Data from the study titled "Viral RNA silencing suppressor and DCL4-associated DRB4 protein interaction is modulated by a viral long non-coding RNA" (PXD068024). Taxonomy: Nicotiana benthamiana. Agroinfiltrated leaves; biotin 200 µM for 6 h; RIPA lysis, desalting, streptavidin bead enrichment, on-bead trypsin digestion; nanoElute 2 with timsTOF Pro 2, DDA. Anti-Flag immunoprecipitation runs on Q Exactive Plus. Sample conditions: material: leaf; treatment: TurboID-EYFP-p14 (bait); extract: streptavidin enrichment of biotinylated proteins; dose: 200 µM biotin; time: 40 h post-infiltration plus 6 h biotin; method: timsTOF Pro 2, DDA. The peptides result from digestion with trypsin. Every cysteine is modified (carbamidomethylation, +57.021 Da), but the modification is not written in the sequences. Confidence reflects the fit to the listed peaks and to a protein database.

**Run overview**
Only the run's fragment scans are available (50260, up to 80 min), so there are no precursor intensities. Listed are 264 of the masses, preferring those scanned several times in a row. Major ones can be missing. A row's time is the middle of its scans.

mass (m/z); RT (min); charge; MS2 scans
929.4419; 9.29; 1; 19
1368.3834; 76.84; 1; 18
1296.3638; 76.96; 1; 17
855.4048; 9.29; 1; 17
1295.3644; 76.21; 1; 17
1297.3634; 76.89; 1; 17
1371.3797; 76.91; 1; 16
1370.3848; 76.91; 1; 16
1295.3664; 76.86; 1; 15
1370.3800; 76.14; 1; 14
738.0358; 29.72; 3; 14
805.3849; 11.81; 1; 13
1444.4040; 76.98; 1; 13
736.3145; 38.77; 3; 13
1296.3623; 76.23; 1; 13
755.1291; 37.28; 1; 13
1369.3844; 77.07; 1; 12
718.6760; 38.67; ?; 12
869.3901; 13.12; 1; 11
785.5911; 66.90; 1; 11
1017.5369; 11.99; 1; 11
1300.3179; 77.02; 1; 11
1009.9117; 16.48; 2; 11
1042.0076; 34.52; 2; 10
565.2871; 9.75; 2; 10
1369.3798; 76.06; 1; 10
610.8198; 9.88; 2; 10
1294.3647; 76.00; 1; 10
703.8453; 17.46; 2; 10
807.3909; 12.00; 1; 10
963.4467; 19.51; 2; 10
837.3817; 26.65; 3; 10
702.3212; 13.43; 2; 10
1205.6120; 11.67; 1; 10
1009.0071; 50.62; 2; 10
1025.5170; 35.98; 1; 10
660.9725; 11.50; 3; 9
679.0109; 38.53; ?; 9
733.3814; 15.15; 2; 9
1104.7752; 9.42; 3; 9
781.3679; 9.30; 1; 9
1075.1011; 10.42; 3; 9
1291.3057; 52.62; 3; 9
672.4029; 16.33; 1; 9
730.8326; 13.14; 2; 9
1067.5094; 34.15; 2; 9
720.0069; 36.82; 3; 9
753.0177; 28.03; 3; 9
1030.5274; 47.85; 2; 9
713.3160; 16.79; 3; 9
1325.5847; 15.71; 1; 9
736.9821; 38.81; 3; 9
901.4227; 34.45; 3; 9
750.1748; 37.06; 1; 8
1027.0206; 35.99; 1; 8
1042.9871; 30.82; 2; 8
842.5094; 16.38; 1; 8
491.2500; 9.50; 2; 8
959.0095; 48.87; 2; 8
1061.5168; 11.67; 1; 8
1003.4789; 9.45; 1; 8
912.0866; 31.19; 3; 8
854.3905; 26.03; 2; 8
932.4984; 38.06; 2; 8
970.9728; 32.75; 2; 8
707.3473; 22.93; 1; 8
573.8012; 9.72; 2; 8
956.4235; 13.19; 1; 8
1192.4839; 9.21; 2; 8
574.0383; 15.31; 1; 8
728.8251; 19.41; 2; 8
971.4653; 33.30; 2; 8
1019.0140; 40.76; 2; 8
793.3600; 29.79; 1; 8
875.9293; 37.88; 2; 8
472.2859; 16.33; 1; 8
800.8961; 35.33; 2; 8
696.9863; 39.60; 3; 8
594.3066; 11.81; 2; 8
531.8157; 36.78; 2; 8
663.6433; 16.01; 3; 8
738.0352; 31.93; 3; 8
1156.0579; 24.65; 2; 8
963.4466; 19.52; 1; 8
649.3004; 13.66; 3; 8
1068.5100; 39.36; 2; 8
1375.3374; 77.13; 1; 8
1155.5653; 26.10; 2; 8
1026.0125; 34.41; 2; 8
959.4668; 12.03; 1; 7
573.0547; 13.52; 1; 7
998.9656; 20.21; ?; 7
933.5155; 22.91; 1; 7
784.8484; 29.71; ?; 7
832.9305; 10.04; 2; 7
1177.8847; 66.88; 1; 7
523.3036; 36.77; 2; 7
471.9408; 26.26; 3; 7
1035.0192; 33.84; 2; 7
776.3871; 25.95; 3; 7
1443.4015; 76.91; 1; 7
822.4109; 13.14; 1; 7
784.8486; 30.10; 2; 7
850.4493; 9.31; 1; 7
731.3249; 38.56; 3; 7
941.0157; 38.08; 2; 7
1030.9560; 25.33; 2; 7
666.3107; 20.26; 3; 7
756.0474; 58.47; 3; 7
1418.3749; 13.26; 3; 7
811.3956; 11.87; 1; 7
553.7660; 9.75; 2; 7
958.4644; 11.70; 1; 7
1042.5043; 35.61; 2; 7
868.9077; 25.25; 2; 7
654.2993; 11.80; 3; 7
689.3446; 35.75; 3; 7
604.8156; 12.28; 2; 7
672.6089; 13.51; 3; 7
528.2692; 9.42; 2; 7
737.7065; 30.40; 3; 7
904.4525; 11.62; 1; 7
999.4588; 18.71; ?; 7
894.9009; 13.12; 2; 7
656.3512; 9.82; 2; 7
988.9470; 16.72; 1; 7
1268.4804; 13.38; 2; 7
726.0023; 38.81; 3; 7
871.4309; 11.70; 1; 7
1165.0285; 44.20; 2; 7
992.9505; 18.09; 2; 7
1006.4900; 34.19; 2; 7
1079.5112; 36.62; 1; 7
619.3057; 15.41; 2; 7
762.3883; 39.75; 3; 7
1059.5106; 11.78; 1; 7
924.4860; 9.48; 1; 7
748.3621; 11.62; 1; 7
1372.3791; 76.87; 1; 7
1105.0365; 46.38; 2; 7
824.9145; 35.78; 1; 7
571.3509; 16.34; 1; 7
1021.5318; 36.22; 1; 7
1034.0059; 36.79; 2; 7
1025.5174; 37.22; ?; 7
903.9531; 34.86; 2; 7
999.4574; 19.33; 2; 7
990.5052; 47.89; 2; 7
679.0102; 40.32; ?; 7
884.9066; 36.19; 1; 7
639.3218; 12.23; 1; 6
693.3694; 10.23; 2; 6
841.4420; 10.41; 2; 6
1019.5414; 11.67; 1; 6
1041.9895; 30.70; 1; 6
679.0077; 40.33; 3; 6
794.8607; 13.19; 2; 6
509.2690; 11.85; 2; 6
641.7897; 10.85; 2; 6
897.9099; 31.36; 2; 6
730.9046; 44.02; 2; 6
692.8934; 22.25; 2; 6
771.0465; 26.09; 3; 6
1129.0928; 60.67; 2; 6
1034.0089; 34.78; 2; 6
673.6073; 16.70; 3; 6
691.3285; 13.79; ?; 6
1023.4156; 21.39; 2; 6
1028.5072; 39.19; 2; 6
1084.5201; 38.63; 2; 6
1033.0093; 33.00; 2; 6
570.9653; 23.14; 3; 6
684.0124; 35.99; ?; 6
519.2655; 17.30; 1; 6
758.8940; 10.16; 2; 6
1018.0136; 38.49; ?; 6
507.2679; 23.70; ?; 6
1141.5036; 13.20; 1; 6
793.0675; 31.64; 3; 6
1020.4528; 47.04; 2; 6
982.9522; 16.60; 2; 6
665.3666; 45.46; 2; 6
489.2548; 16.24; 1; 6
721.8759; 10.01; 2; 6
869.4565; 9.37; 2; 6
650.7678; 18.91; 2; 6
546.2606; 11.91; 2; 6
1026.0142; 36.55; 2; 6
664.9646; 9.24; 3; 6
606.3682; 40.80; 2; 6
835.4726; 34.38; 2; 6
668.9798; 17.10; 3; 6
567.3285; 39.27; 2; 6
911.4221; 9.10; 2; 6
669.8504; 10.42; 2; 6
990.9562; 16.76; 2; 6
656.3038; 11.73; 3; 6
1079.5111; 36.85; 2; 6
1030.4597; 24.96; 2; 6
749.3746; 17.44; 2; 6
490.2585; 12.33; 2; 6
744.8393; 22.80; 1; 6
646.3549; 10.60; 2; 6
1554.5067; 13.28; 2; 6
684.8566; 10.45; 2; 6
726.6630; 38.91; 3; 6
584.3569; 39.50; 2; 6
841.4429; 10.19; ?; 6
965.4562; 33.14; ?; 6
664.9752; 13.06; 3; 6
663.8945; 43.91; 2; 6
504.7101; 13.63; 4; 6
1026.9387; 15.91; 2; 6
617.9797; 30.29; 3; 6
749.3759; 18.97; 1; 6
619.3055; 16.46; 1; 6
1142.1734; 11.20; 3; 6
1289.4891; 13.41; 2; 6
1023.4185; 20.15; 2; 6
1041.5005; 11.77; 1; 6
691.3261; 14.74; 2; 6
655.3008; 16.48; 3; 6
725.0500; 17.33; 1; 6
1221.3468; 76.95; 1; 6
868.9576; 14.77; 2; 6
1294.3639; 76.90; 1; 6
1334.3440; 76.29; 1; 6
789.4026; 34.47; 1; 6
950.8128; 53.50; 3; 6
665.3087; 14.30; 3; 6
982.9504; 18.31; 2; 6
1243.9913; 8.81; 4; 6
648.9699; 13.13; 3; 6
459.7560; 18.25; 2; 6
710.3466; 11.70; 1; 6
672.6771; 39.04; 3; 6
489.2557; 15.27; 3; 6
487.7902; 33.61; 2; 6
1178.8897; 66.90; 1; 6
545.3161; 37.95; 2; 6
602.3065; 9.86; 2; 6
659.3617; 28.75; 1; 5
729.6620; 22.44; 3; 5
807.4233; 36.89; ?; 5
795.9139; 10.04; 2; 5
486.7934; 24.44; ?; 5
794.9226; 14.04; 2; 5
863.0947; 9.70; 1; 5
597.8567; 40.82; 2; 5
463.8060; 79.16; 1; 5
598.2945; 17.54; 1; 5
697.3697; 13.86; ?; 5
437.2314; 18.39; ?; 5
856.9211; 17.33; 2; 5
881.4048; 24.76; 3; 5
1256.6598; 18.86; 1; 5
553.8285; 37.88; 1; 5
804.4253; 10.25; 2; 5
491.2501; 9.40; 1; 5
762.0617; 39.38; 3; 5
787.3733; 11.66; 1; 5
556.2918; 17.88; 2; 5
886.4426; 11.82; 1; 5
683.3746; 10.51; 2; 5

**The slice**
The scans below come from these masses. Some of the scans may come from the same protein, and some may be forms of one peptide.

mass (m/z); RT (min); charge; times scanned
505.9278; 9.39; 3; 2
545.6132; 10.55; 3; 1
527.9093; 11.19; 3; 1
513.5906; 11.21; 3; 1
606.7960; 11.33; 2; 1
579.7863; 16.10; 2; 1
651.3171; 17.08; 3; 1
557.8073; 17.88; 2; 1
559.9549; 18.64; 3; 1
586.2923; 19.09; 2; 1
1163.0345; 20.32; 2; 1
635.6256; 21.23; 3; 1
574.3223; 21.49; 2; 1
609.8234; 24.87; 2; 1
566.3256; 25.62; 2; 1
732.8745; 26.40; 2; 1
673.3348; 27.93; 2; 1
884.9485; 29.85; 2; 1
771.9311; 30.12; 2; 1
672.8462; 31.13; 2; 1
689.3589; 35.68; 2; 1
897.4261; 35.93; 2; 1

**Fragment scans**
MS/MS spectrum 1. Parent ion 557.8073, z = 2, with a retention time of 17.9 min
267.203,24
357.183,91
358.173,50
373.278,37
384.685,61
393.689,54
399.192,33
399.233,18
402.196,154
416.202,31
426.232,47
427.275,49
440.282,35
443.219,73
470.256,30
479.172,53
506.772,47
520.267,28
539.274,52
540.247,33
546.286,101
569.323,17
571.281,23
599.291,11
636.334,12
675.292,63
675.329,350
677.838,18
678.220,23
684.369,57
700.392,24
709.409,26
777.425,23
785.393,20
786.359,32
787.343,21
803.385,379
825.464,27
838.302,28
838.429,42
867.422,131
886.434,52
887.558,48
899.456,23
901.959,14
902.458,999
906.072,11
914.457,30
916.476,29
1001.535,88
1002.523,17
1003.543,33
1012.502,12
Possible identities: {"LVVQEIEER": "very strong"}
From: Kinesin KP1 (LOC107767195, A0A1S3XPM5, Nicotiana tabacum)
What each peak is:
  393.689 y6-NH3++
  402.196 y6++
  440.282 b4
  443.219 y7-NH3++
  470.256 internal VQEI
  546.286 y4
  569.323 b5
  675.329 y5
  785.393 y6-H2O
  786.359 y6-NH3
  803.385 y6
  902.458 y7
  1001.535 y8

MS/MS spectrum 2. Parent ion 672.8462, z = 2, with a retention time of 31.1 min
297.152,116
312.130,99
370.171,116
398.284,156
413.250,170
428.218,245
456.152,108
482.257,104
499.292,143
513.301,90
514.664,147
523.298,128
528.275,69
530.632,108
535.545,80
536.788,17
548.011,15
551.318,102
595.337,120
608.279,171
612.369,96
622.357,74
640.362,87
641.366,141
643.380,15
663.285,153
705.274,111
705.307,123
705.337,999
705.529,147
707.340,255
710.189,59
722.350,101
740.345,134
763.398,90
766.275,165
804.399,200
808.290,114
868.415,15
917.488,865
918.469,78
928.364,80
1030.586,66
Possible identities: {"GADAILVPGGFGDR": "strong"}
From: CTP synthase (LOC104219222, A0A1U7VP73, Nicotiana sylvestris)
What each peak is:
  428.218 b5
  608.279 y6
  622.357 b7-H2O
  640.362 b7
  705.337 y7
  804.399 y8
  917.488 y9
  1030.586 y10

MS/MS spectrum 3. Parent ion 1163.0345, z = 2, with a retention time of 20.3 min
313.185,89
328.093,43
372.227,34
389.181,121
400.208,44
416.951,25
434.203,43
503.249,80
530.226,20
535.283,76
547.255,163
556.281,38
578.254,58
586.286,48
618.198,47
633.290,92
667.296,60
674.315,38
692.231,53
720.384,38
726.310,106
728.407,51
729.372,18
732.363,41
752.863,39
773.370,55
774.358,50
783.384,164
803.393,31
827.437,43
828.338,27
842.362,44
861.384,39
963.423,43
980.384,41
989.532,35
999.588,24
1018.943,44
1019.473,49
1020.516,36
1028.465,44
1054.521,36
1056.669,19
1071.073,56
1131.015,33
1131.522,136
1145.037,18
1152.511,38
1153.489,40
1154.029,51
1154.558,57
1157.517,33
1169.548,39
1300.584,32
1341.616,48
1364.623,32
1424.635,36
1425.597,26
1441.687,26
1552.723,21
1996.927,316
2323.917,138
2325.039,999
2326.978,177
Possible identities: {"SAIQM[+15.9949]PESPAEDGNVGQM[+15.9949]LYR": "moderate"}
From: Uncharacterized protein LOC104234896 (LOC104234896, A0A1U7XK25, Nicotiana sylvestris), if the peptide is right
What each peak is:
  530.226 b5-NH3
  547.255 b5
  783.384 y6
  963.423 y17++
  1018.943 y18-NH3++
  1028.465 b10
  1154.029 p-H2O++
  1157.517 b11
  1425.597 b14-H2O
  2325.039 p

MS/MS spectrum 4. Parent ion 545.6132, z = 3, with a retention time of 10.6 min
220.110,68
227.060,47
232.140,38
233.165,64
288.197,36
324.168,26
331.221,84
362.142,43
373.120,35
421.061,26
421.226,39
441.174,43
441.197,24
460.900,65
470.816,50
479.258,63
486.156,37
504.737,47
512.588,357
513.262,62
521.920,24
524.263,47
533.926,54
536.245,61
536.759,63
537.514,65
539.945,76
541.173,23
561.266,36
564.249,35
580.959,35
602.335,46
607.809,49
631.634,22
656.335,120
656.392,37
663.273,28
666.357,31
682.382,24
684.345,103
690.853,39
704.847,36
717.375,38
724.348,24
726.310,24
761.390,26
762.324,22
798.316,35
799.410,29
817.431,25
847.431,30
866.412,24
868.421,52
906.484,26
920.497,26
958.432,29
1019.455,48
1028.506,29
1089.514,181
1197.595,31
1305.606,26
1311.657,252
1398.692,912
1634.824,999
Possible identities: {"VHSPPASLEEAADRR": "strong"}
From: Nephrocystin-3 (LOC104248206, A0A1U7YVD0, Nicotiana sylvestris)
What each peak is:
  324.168 b3
  331.221 y2
  421.226 b4
  512.588 y14+++
  524.263 b10++
  539.945 p-NH3+++
  607.809 y11++
  656.335 y12++
  690.853 y13-H2O++
  717.375 y6
  1028.506 y9-H2O
  1197.595 y11-NH3
  1311.657 y12
  1398.692 y13
  1634.824 p

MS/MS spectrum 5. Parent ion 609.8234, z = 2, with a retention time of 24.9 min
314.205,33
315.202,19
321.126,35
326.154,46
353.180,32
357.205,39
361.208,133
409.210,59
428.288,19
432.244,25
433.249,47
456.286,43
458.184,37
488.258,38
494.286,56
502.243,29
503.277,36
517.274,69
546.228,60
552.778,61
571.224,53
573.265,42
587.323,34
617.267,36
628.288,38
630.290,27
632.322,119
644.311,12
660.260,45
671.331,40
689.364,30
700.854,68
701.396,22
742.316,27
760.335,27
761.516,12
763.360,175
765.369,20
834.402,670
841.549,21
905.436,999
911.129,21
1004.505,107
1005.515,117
Possible identities: {"TLVAAMEAADVK": "very strong"}
From: 60S ribosomal protein L14-1 (LOC104210692, A0A1U7UYX7, Nicotiana sylvestris)
What each peak is:
  314.205 b3
  361.208 y3
  428.288 a5
  432.244 y4
  456.286 b5
  503.277 y5
  587.323 b6
  632.322 y6
  763.360 y7
  834.402 y8
  905.436 y9
  1004.505 y10
  1005.515 y10 isotope

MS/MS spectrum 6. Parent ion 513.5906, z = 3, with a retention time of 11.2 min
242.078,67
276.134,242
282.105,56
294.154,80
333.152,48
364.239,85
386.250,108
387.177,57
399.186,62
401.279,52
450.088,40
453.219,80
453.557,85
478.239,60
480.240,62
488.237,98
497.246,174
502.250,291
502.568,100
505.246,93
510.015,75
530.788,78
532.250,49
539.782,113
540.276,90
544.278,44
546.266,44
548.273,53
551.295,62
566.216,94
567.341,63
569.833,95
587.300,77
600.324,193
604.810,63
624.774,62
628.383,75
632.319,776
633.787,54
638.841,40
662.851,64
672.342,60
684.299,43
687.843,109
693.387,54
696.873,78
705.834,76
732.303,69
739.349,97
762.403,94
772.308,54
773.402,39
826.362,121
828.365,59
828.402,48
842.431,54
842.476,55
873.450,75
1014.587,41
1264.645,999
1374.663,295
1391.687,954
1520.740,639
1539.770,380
Possible identities: {"FQGQATDVELM[+15.9949]RK": "strong"}
From: ATP-dependent Clp protease proteolytic subunit (LOC104247529, A0A1U7YCM1, Nicotiana sylvestris)
What each peak is:
  276.134 b2
  333.152 b3
  386.250 y3-CH4SO
  532.250 b5
  539.782 y9++
  546.266 internal ELM[+15.9949]R
  600.324 y11-CH4SO++
  632.319 y11++
  687.843 y12-NH3++
  842.476 y7-CH4SO
  1391.687 y12

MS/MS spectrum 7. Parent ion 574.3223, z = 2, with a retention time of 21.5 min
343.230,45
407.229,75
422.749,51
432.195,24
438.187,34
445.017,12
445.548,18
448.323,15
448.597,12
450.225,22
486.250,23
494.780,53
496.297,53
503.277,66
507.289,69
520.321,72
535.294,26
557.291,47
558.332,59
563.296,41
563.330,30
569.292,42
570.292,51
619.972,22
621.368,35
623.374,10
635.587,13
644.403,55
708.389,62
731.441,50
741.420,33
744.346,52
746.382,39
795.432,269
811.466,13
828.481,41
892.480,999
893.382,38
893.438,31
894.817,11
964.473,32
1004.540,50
Possible identities: {"AALPSSTIM[+15.9949]IK": "very strong"}
From: ATP-dependent Clp protease proteolytic subunit (LOC104247529, A0A1U7YCM1, Nicotiana sylvestris)
What each peak is:
  407.229 y3
  494.780 y9-NH3++
  503.277 y9++
  520.321 y4
  621.368 y5
  644.403 y6-CH4SO
  708.389 y6
  741.420 b8
  795.432 y7
  828.481 y8-CH4SO
  892.480 y8

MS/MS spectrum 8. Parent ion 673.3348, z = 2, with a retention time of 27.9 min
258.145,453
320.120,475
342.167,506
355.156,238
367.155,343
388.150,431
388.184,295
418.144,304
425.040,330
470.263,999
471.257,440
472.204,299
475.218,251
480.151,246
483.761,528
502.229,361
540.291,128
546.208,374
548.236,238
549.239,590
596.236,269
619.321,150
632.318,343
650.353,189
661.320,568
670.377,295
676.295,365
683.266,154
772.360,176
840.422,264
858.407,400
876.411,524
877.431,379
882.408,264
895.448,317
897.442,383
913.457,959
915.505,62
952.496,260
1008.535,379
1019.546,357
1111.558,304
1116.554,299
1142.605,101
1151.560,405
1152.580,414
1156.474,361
Possible identities: {"GFDLDQISPPEK": "strong"}
From: Fruit protein pKIWI502 (LOC104229399, A0A1U7WSR1, Nicotiana sylvestris)
What each peak is:
  258.145 y2-H2O
  470.263 y4
  472.204 internal DLDQ
  548.236 b5
  670.377 y6
  676.295 b6
  772.360 b7-NH3
  858.407 b8-H2O
  876.411 b8
  895.448 y8-H2O
  913.457 y8
  1008.535 y9-H2O

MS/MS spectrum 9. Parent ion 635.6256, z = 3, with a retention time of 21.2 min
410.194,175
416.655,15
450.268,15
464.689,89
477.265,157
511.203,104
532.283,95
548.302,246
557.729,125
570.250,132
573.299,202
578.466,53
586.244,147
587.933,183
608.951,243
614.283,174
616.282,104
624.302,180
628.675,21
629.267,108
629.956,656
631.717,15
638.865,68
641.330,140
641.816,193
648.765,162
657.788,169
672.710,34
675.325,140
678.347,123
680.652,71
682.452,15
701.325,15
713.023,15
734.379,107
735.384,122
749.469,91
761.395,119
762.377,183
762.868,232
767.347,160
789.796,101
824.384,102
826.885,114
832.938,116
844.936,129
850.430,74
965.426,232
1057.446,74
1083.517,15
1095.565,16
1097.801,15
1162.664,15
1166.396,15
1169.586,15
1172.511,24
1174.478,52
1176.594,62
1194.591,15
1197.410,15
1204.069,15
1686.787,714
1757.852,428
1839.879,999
Possible identities: {"M[+15.9949]AYQDRFENWASSGVK": "strong"}
From: Fruit protein pKIWI502 (LOC104229399, A0A1U7WSR1, Nicotiana sylvestris)
What each peak is:
  477.265 y5
  548.302 y6
  586.244 b9++
  629.956 p-NH3+++
  734.379 y7
  762.377 y13++
  1057.446 b8
  1686.787 y14
  1757.852 y15

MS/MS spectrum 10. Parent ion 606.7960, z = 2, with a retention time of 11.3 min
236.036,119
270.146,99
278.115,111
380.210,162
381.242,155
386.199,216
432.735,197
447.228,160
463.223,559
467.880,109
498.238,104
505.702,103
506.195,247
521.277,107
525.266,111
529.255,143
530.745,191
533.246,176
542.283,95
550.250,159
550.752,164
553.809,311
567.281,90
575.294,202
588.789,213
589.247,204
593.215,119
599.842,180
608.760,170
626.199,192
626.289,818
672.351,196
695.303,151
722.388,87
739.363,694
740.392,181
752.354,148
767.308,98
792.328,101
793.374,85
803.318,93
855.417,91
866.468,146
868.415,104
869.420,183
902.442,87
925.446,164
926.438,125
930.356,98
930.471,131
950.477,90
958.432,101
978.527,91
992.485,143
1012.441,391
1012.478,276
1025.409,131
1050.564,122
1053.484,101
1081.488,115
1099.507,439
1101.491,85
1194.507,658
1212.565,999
Possible identities: {"ISSGELYNSSR": "very strong"}
From: Zeatin O-glucosyltransferase-like (LOC142169468, A0AC58SQ29, Nicotiana tabacum)
What each peak is:
  270.146 b3-H2O
  463.223 y4
  550.250 y10++
  550.752 y10++ isotope
  626.289 y5
  739.363 y6
  868.415 y7
  925.446 y8
  1012.478 y9
  1081.488 y10-H2O
  1099.507 y10

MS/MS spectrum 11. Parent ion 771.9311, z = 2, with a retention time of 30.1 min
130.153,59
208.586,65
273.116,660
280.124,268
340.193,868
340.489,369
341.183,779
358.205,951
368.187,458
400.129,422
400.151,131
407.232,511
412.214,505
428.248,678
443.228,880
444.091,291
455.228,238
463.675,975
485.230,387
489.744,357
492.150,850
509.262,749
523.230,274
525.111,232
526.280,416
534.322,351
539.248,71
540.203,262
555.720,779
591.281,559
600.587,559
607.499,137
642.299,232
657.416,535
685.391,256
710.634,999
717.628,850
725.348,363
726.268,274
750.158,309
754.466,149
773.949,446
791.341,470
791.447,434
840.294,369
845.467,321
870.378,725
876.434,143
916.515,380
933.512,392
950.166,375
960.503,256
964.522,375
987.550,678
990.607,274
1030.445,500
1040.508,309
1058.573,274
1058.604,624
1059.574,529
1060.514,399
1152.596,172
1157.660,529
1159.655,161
Possible identities: {"GGTGIVAAATGIEGQIK": "moderate"}
From: Vacuolar protein sorting-associated protein 53 A isoform X1 (LOC107794431, A0AC58SH14, Nicotiana tabacum), if the peptide is right
What each peak is:
  273.116 b4
  368.187 b5-H2O
  428.248 y4-NH3
  845.467 y8
  916.515 y9
  987.550 y10
  1058.573 y11
  1157.660 y12

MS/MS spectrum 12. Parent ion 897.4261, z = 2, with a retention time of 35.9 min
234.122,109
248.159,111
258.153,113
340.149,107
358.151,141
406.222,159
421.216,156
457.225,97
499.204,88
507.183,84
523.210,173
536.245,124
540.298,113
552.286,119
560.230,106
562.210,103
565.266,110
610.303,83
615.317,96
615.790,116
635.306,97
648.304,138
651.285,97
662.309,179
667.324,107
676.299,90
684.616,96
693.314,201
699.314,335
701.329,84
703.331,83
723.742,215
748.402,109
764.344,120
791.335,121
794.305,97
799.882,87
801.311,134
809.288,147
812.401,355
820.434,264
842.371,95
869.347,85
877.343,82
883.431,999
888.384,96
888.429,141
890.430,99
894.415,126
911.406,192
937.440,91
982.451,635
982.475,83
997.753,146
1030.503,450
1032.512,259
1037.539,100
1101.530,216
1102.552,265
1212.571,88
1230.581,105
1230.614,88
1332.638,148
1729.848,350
Possible identities: {"LGYETEAFAIYDVM[+15.9949]R": "very strong"}
From: ATP-dependent Clp protease proteolytic subunit (LOC104247529, A0A1U7YCM1, Nicotiana sylvestris)
What each peak is:
  258.153 y2-CH4SO
  421.216 y3
  536.245 y4
  615.790 y10++
  693.314 b6
  699.314 y5
  748.402 y6-CH4SO
  764.344 b7
  812.401 y6
  883.431 y7
  888.429 p-H2O++
  911.406 b8
  982.451 b9
  1030.503 y8
  1037.539 y9-CH4SO
  1101.530 y9
  1212.571 y10-H2O
  1230.581 y10

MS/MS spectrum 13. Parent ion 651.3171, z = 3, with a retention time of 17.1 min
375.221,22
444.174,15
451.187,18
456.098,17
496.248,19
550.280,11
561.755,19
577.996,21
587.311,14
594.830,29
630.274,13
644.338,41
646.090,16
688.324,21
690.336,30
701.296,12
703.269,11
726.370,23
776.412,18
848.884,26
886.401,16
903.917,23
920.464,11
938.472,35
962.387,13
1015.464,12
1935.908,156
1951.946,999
Possible identities: {"KEDQEAANKEFIECLK": "strong"}
From: glutathione transferase (LOC104230211, A0A1U7WRP0, Nicotiana sylvestris)
What each peak is:
  630.274 b5
  644.338 y5-H2O
  726.370 y12++
  886.401 b8
  903.917 y15-NH3++
  920.464 y7-H2O
  938.472 y7
  1951.946 p

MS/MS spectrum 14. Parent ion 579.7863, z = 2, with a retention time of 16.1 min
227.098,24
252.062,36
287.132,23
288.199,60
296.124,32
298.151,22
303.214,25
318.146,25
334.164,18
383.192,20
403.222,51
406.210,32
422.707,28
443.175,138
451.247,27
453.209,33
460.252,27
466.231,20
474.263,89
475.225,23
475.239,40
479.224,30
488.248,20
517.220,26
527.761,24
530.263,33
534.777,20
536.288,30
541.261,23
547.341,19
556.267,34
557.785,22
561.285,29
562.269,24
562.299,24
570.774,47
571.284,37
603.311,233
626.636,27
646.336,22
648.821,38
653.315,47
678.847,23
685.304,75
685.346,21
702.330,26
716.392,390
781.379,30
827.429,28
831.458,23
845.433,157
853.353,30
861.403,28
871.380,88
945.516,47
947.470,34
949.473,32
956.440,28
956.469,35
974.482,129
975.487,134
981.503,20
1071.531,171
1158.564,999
Possible identities: {"SPEEIEADIR": "very strong"}
From: ATP-dependent Clp protease proteolytic subunit (LOC104247529, A0A1U7YCM1, Nicotiana sylvestris)
What each peak is:
  288.199 y2
  296.124 b3-H2O
  403.222 y3
  443.175 b4
  474.263 y4
  479.224 y8-NH3++
  527.761 y9-NH3++
  556.267 b5
  570.774 p-H2O++
  603.311 y5
  685.304 b6
  716.392 y6
  827.429 y7-H2O
  845.433 y7
  853.353 b8-H2O
  871.380 b8
  956.469 y8-H2O
  974.482 y8
  975.487 y8 isotope
  1071.531 y9
  1158.564 p

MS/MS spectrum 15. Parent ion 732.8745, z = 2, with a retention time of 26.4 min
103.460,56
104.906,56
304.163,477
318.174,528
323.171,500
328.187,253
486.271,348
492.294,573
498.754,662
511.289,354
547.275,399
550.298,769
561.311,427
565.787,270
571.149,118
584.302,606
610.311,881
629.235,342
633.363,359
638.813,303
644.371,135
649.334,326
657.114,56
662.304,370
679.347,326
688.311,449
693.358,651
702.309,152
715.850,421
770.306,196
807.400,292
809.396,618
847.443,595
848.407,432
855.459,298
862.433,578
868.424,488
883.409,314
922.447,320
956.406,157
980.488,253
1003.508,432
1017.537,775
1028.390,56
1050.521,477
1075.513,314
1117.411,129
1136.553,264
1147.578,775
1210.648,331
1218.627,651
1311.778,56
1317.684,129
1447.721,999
Possible identities: {"VFAPAATQEEVFR": "strong"}
From: Kinesin KP1 (LOC107767195, A0A1S3XPM5, Nicotiana tabacum)
What each peak is:
  486.271 b5
  550.298 y4
  679.347 y5
  807.400 y6
  1050.521 y9
  1147.578 y10

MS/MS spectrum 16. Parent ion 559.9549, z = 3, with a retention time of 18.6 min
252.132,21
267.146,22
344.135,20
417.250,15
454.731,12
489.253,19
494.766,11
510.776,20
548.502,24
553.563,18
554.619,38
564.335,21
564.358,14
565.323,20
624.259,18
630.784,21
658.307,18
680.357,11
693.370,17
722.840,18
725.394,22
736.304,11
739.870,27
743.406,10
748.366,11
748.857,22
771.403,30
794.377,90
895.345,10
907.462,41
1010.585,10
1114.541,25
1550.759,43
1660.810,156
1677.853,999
Possible identities: {"KADQQSILDDFNKR": "strong"}
From: Vacuolar protein sorting-associated protein 53 A isoform X1 (LOC107794431, A0AC58SH14, Nicotiana tabacum)
What each peak is:
  417.250 y3
  510.776 y8++
  564.335 y4
  658.307 b6
  739.870 y12++
  743.406 a7
  771.403 b7
  794.377 y6
  907.462 y7
  1114.541 b10
  1677.853 p

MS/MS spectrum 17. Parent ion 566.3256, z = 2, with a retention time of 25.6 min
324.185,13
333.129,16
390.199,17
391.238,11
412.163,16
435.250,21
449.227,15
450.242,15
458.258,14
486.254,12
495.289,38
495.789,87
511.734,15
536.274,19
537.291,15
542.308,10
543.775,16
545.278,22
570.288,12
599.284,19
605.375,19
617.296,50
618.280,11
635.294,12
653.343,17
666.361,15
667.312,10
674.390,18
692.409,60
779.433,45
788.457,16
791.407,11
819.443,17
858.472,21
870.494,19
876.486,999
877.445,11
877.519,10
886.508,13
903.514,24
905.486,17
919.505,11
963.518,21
Against scan 7, this peptide measures about 15.99 Da lighter. Shifted by that mass: scan 7's y3 to 391.238, y5 to 605.375, y6 to 692.409, y7 to 779.433, y8 to 876.486.
Possible identities: {"AALPSSTIMIK": "very strong"}
From: ATP-dependent Clp protease proteolytic subunit (LOC104247529, A0A1U7YCM1, Nicotiana sylvestris)
What each peak is:
  391.238 y3
  486.254 internal PSSTI
  495.289 y9++
  605.375 y5
  617.296 internal PSSTIM
  674.390 y6-H2O
  692.409 y6
  779.433 y7
  858.472 y8-H2O
  876.486 y8

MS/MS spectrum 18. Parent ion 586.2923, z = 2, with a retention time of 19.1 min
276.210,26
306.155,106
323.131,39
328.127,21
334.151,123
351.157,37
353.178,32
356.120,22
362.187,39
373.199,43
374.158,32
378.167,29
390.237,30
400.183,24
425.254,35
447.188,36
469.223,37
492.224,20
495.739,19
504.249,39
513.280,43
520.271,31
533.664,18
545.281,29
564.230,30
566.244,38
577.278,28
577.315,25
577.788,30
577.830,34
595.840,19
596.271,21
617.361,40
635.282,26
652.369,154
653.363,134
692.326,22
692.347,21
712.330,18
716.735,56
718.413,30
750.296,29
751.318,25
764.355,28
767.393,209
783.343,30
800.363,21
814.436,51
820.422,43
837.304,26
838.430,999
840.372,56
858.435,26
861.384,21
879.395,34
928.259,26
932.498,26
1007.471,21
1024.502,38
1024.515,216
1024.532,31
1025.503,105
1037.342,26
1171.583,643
Possible identities: {"FWADYVDKK": "very strong"}
From: glutathione transferase (LOC104230211, A0A1U7WRP0, Nicotiana sylvestris)
What each peak is:
  306.155 a2
  334.151 b2
  378.167 internal DYV
  390.237 y3
  504.249 y8-NH3++
  577.278 p-H2O++
  577.788 p-NH3++
  652.369 y5
  764.355 b6-H2O
  767.393 y6
  820.422 y7-H2O
  838.430 y7
  1007.471 b8-H2O
  1024.515 y8
  1171.583 p

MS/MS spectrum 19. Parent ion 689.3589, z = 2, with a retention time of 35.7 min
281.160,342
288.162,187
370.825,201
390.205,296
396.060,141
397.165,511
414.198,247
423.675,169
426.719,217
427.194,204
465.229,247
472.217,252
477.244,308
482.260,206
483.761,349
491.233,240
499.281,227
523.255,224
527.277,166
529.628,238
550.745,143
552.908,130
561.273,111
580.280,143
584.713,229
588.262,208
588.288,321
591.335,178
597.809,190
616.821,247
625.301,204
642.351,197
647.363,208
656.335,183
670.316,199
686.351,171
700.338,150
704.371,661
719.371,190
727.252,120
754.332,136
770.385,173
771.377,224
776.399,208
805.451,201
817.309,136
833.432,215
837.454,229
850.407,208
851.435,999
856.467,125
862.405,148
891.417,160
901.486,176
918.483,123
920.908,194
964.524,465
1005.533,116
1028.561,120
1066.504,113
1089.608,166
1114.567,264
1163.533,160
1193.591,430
Possible identities: {"ALNDLFNLSQSR": "weak", "ALNDLFNISQSR": "weak"}
The I/L forms fit the peaks equally well.
From: Kinesin KP1 (LOC107767195, A0A1S3XPM5, Nicotiana tabacum)
What each peak is (first sequence):
  281.160 b3-H2O
  390.205 y3
  397.165 b4-NH3
  414.198 b4
  477.244 y4
  527.277 b5
  588.288 y10-H2O++
  656.335 b6-H2O
  686.351 y6-H2O
  704.371 y6
  770.385 b7-H2O
  771.377 b7-NH3
  833.432 y7-H2O
  851.435 y7
  901.486 b8
  964.524 y8
  1193.591 y10

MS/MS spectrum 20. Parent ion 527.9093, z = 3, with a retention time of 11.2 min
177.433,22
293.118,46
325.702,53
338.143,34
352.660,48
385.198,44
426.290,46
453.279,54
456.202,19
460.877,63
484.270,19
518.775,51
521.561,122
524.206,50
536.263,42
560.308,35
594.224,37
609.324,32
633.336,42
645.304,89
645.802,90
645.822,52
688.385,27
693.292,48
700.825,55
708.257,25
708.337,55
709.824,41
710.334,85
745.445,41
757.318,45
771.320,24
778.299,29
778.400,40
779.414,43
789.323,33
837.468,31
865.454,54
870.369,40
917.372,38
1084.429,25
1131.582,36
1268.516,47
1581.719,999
Possible identities: {"YEEAHSSFENAVAK": "strong"}
From: Nephrocystin-3 (LOC104248206, A0A1U7YVD0, Nicotiana sylvestris)
What each peak is:
  536.263 y10-H2O++
  645.304 y12++
  645.802 y12++ isotope
  700.825 y13-H2O++
  709.824 y13++
  778.400 y7

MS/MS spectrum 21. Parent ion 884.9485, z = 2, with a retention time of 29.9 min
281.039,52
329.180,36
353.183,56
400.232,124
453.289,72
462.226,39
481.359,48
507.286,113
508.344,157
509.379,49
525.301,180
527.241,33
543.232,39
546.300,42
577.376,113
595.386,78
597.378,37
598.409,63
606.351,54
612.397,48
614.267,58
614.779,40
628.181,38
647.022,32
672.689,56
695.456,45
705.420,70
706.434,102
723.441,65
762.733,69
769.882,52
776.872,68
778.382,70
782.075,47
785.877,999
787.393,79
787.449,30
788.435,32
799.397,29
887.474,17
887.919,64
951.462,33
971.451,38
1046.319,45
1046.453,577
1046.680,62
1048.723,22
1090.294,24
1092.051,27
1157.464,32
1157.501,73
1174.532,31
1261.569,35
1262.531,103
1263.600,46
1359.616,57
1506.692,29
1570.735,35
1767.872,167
Possible identities: {"VVPVLSQPDDAWTGER": "strong"}
From: Fruit protein pKIWI502 (LOC104229399, A0A1U7WSR1, Nicotiana sylvestris)
What each peak is:
  329.180 internal LSQ
  462.226 y4
  508.344 b5
  525.301 internal PVLSQ
  577.376 b6-H2O
  595.386 b6
  705.420 b7-H2O
  723.441 b7
  776.872 y14-H2O++
  785.877 y14++
  1046.453 y9
  1157.501 y10-NH3
  1174.532 y10
  1261.569 y11
  1570.735 y14

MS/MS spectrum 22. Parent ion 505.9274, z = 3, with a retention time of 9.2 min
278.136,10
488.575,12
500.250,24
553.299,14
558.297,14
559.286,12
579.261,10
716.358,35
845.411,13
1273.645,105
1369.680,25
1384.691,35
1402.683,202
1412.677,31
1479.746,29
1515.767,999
Possible identities: {"IEDKGKEYGSYVK": "very strong"}
From: Uncharacterized protein LOC104234896 (LOC104234896, A0A1U7XK25, Nicotiana sylvestris)
What each peak is:
  500.250 p-NH3+++
  553.299 y5
  716.358 y6
  845.411 y7
  1273.645 y11
  1369.680 b12
  1384.691 y12-H2O
  1402.683 y12
  1515.767 p

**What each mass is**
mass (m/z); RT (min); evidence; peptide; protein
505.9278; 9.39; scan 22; IEDKGKEYGSYVK; Uncharacterized protein LOC104234896 (A0A1U7XK25)
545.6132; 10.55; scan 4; VHSPPASLEEAADRR; Nephrocystin-3 (A0A1U7YVD0)
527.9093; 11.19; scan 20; YEEAHSSFENAVAK; Nephrocystin-3 (A0A1U7YVD0)
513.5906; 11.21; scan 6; FQGQATDVELM[+15.9949]RK; ATP-dependent Clp protease proteolytic subunit (A0A1U7YCM1)
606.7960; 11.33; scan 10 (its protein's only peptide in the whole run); ISSGELYNSSR; Zeatin O-glucosyltransferase-like (A0AC58SQ29) (rests on one peptide)
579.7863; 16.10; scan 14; SPEEIEADIR; ATP-dependent Clp protease proteolytic subunit (A0A1U7YCM1)
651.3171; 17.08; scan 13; KEDQEAANKEFIECLK; glutathione transferase (A0A1U7WRP0)
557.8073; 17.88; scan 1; LVVQEIEER; Kinesin KP1 (A0A1S3XPM5)
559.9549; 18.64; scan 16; KADQQSILDDFNKR; Vacuolar protein sorting-associated protein 53 A isoform X1 (A0AC58SH14)
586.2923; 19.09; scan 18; FWADYVDKK; glutathione transferase (A0A1U7WRP0)
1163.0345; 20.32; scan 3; SAIQM[+15.9949]PESPAEDGNVGQM[+15.9949]LYR (uncertain); Uncharacterized protein LOC104234896 (A0A1U7XK25), if the peptide is right
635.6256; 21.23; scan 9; M[+15.9949]AYQDRFENWASSGVK; Fruit protein pKIWI502 (A0A1U7WSR1)
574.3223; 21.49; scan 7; AALPSSTIM[+15.9949]IK; ATP-dependent Clp protease proteolytic subunit (A0A1U7YCM1)
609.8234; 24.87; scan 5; TLVAAMEAADVK; 60S ribosomal protein L14-1 (A0A1U7UYX7)
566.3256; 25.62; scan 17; AALPSSTIMIK; ATP-dependent Clp protease proteolytic subunit (A0A1U7YCM1)
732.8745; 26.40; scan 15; VFAPAATQEEVFR; Kinesin KP1 (A0A1S3XPM5)
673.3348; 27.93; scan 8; GFDLDQISPPEK; Fruit protein pKIWI502 (A0A1U7WSR1)
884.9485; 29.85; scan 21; VVPVLSQPDDAWTGER; Fruit protein pKIWI502 (A0A1U7WSR1)
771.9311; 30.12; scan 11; GGTGIVAAATGIEGQIK (uncertain); Vacuolar protein sorting-associated protein 53 A isoform X1 (A0AC58SH14), if the peptide is right
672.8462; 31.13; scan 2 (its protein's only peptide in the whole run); GADAILVPGGFGDR; CTP synthase (A0A1U7VP73) (rests on one peptide)
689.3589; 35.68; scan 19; ALNDLFNLSQSR (I or L uncertain); Kinesin KP1 (A0A1S3XPM5)
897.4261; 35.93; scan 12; LGYETEAFAIYDVM[+15.9949]R; ATP-dependent Clp protease proteolytic subunit (A0A1U7YCM1)

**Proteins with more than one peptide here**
- Scans 1, 15 and 19: 3 peptides of Kinesin KP1 (LOC107767195, A0A1S3XPM5, Nicotiana tabacum). These scans cover residues 107-115, 392-404 and 452-463 of its 932 residues.
- Scans 4 and 20: 2 peptides of Nephrocystin-3 (LOC104248206, A0A1U7YVD0, Nicotiana sylvestris). These scans cover residues 253-267 and 445-458 of its 605 residues.
- Scans 6, 7, 12, 14 and 17: 4 peptides of ATP-dependent Clp protease proteolytic subunit (LOC104247529, A0A1U7YCM1, Nicotiana sylvestris). These scans cover residues 159-173, 204-214, 220-232 and 252-261 of its 302 residues.
- Scans 8, 9 and 21: 3 peptides of Fruit protein pKIWI502 (LOC104229399, A0A1U7WSR1, Nicotiana sylvestris). These scans cover residues 170-181 and 225-256 of its 307 residues.
- Scans 13 and 18: 2 peptides of glutathione transferase (LOC104230211, A0A1U7WRP0, Nicotiana sylvestris). These scans cover residues 97-105 and 118-133 of its 219 residues.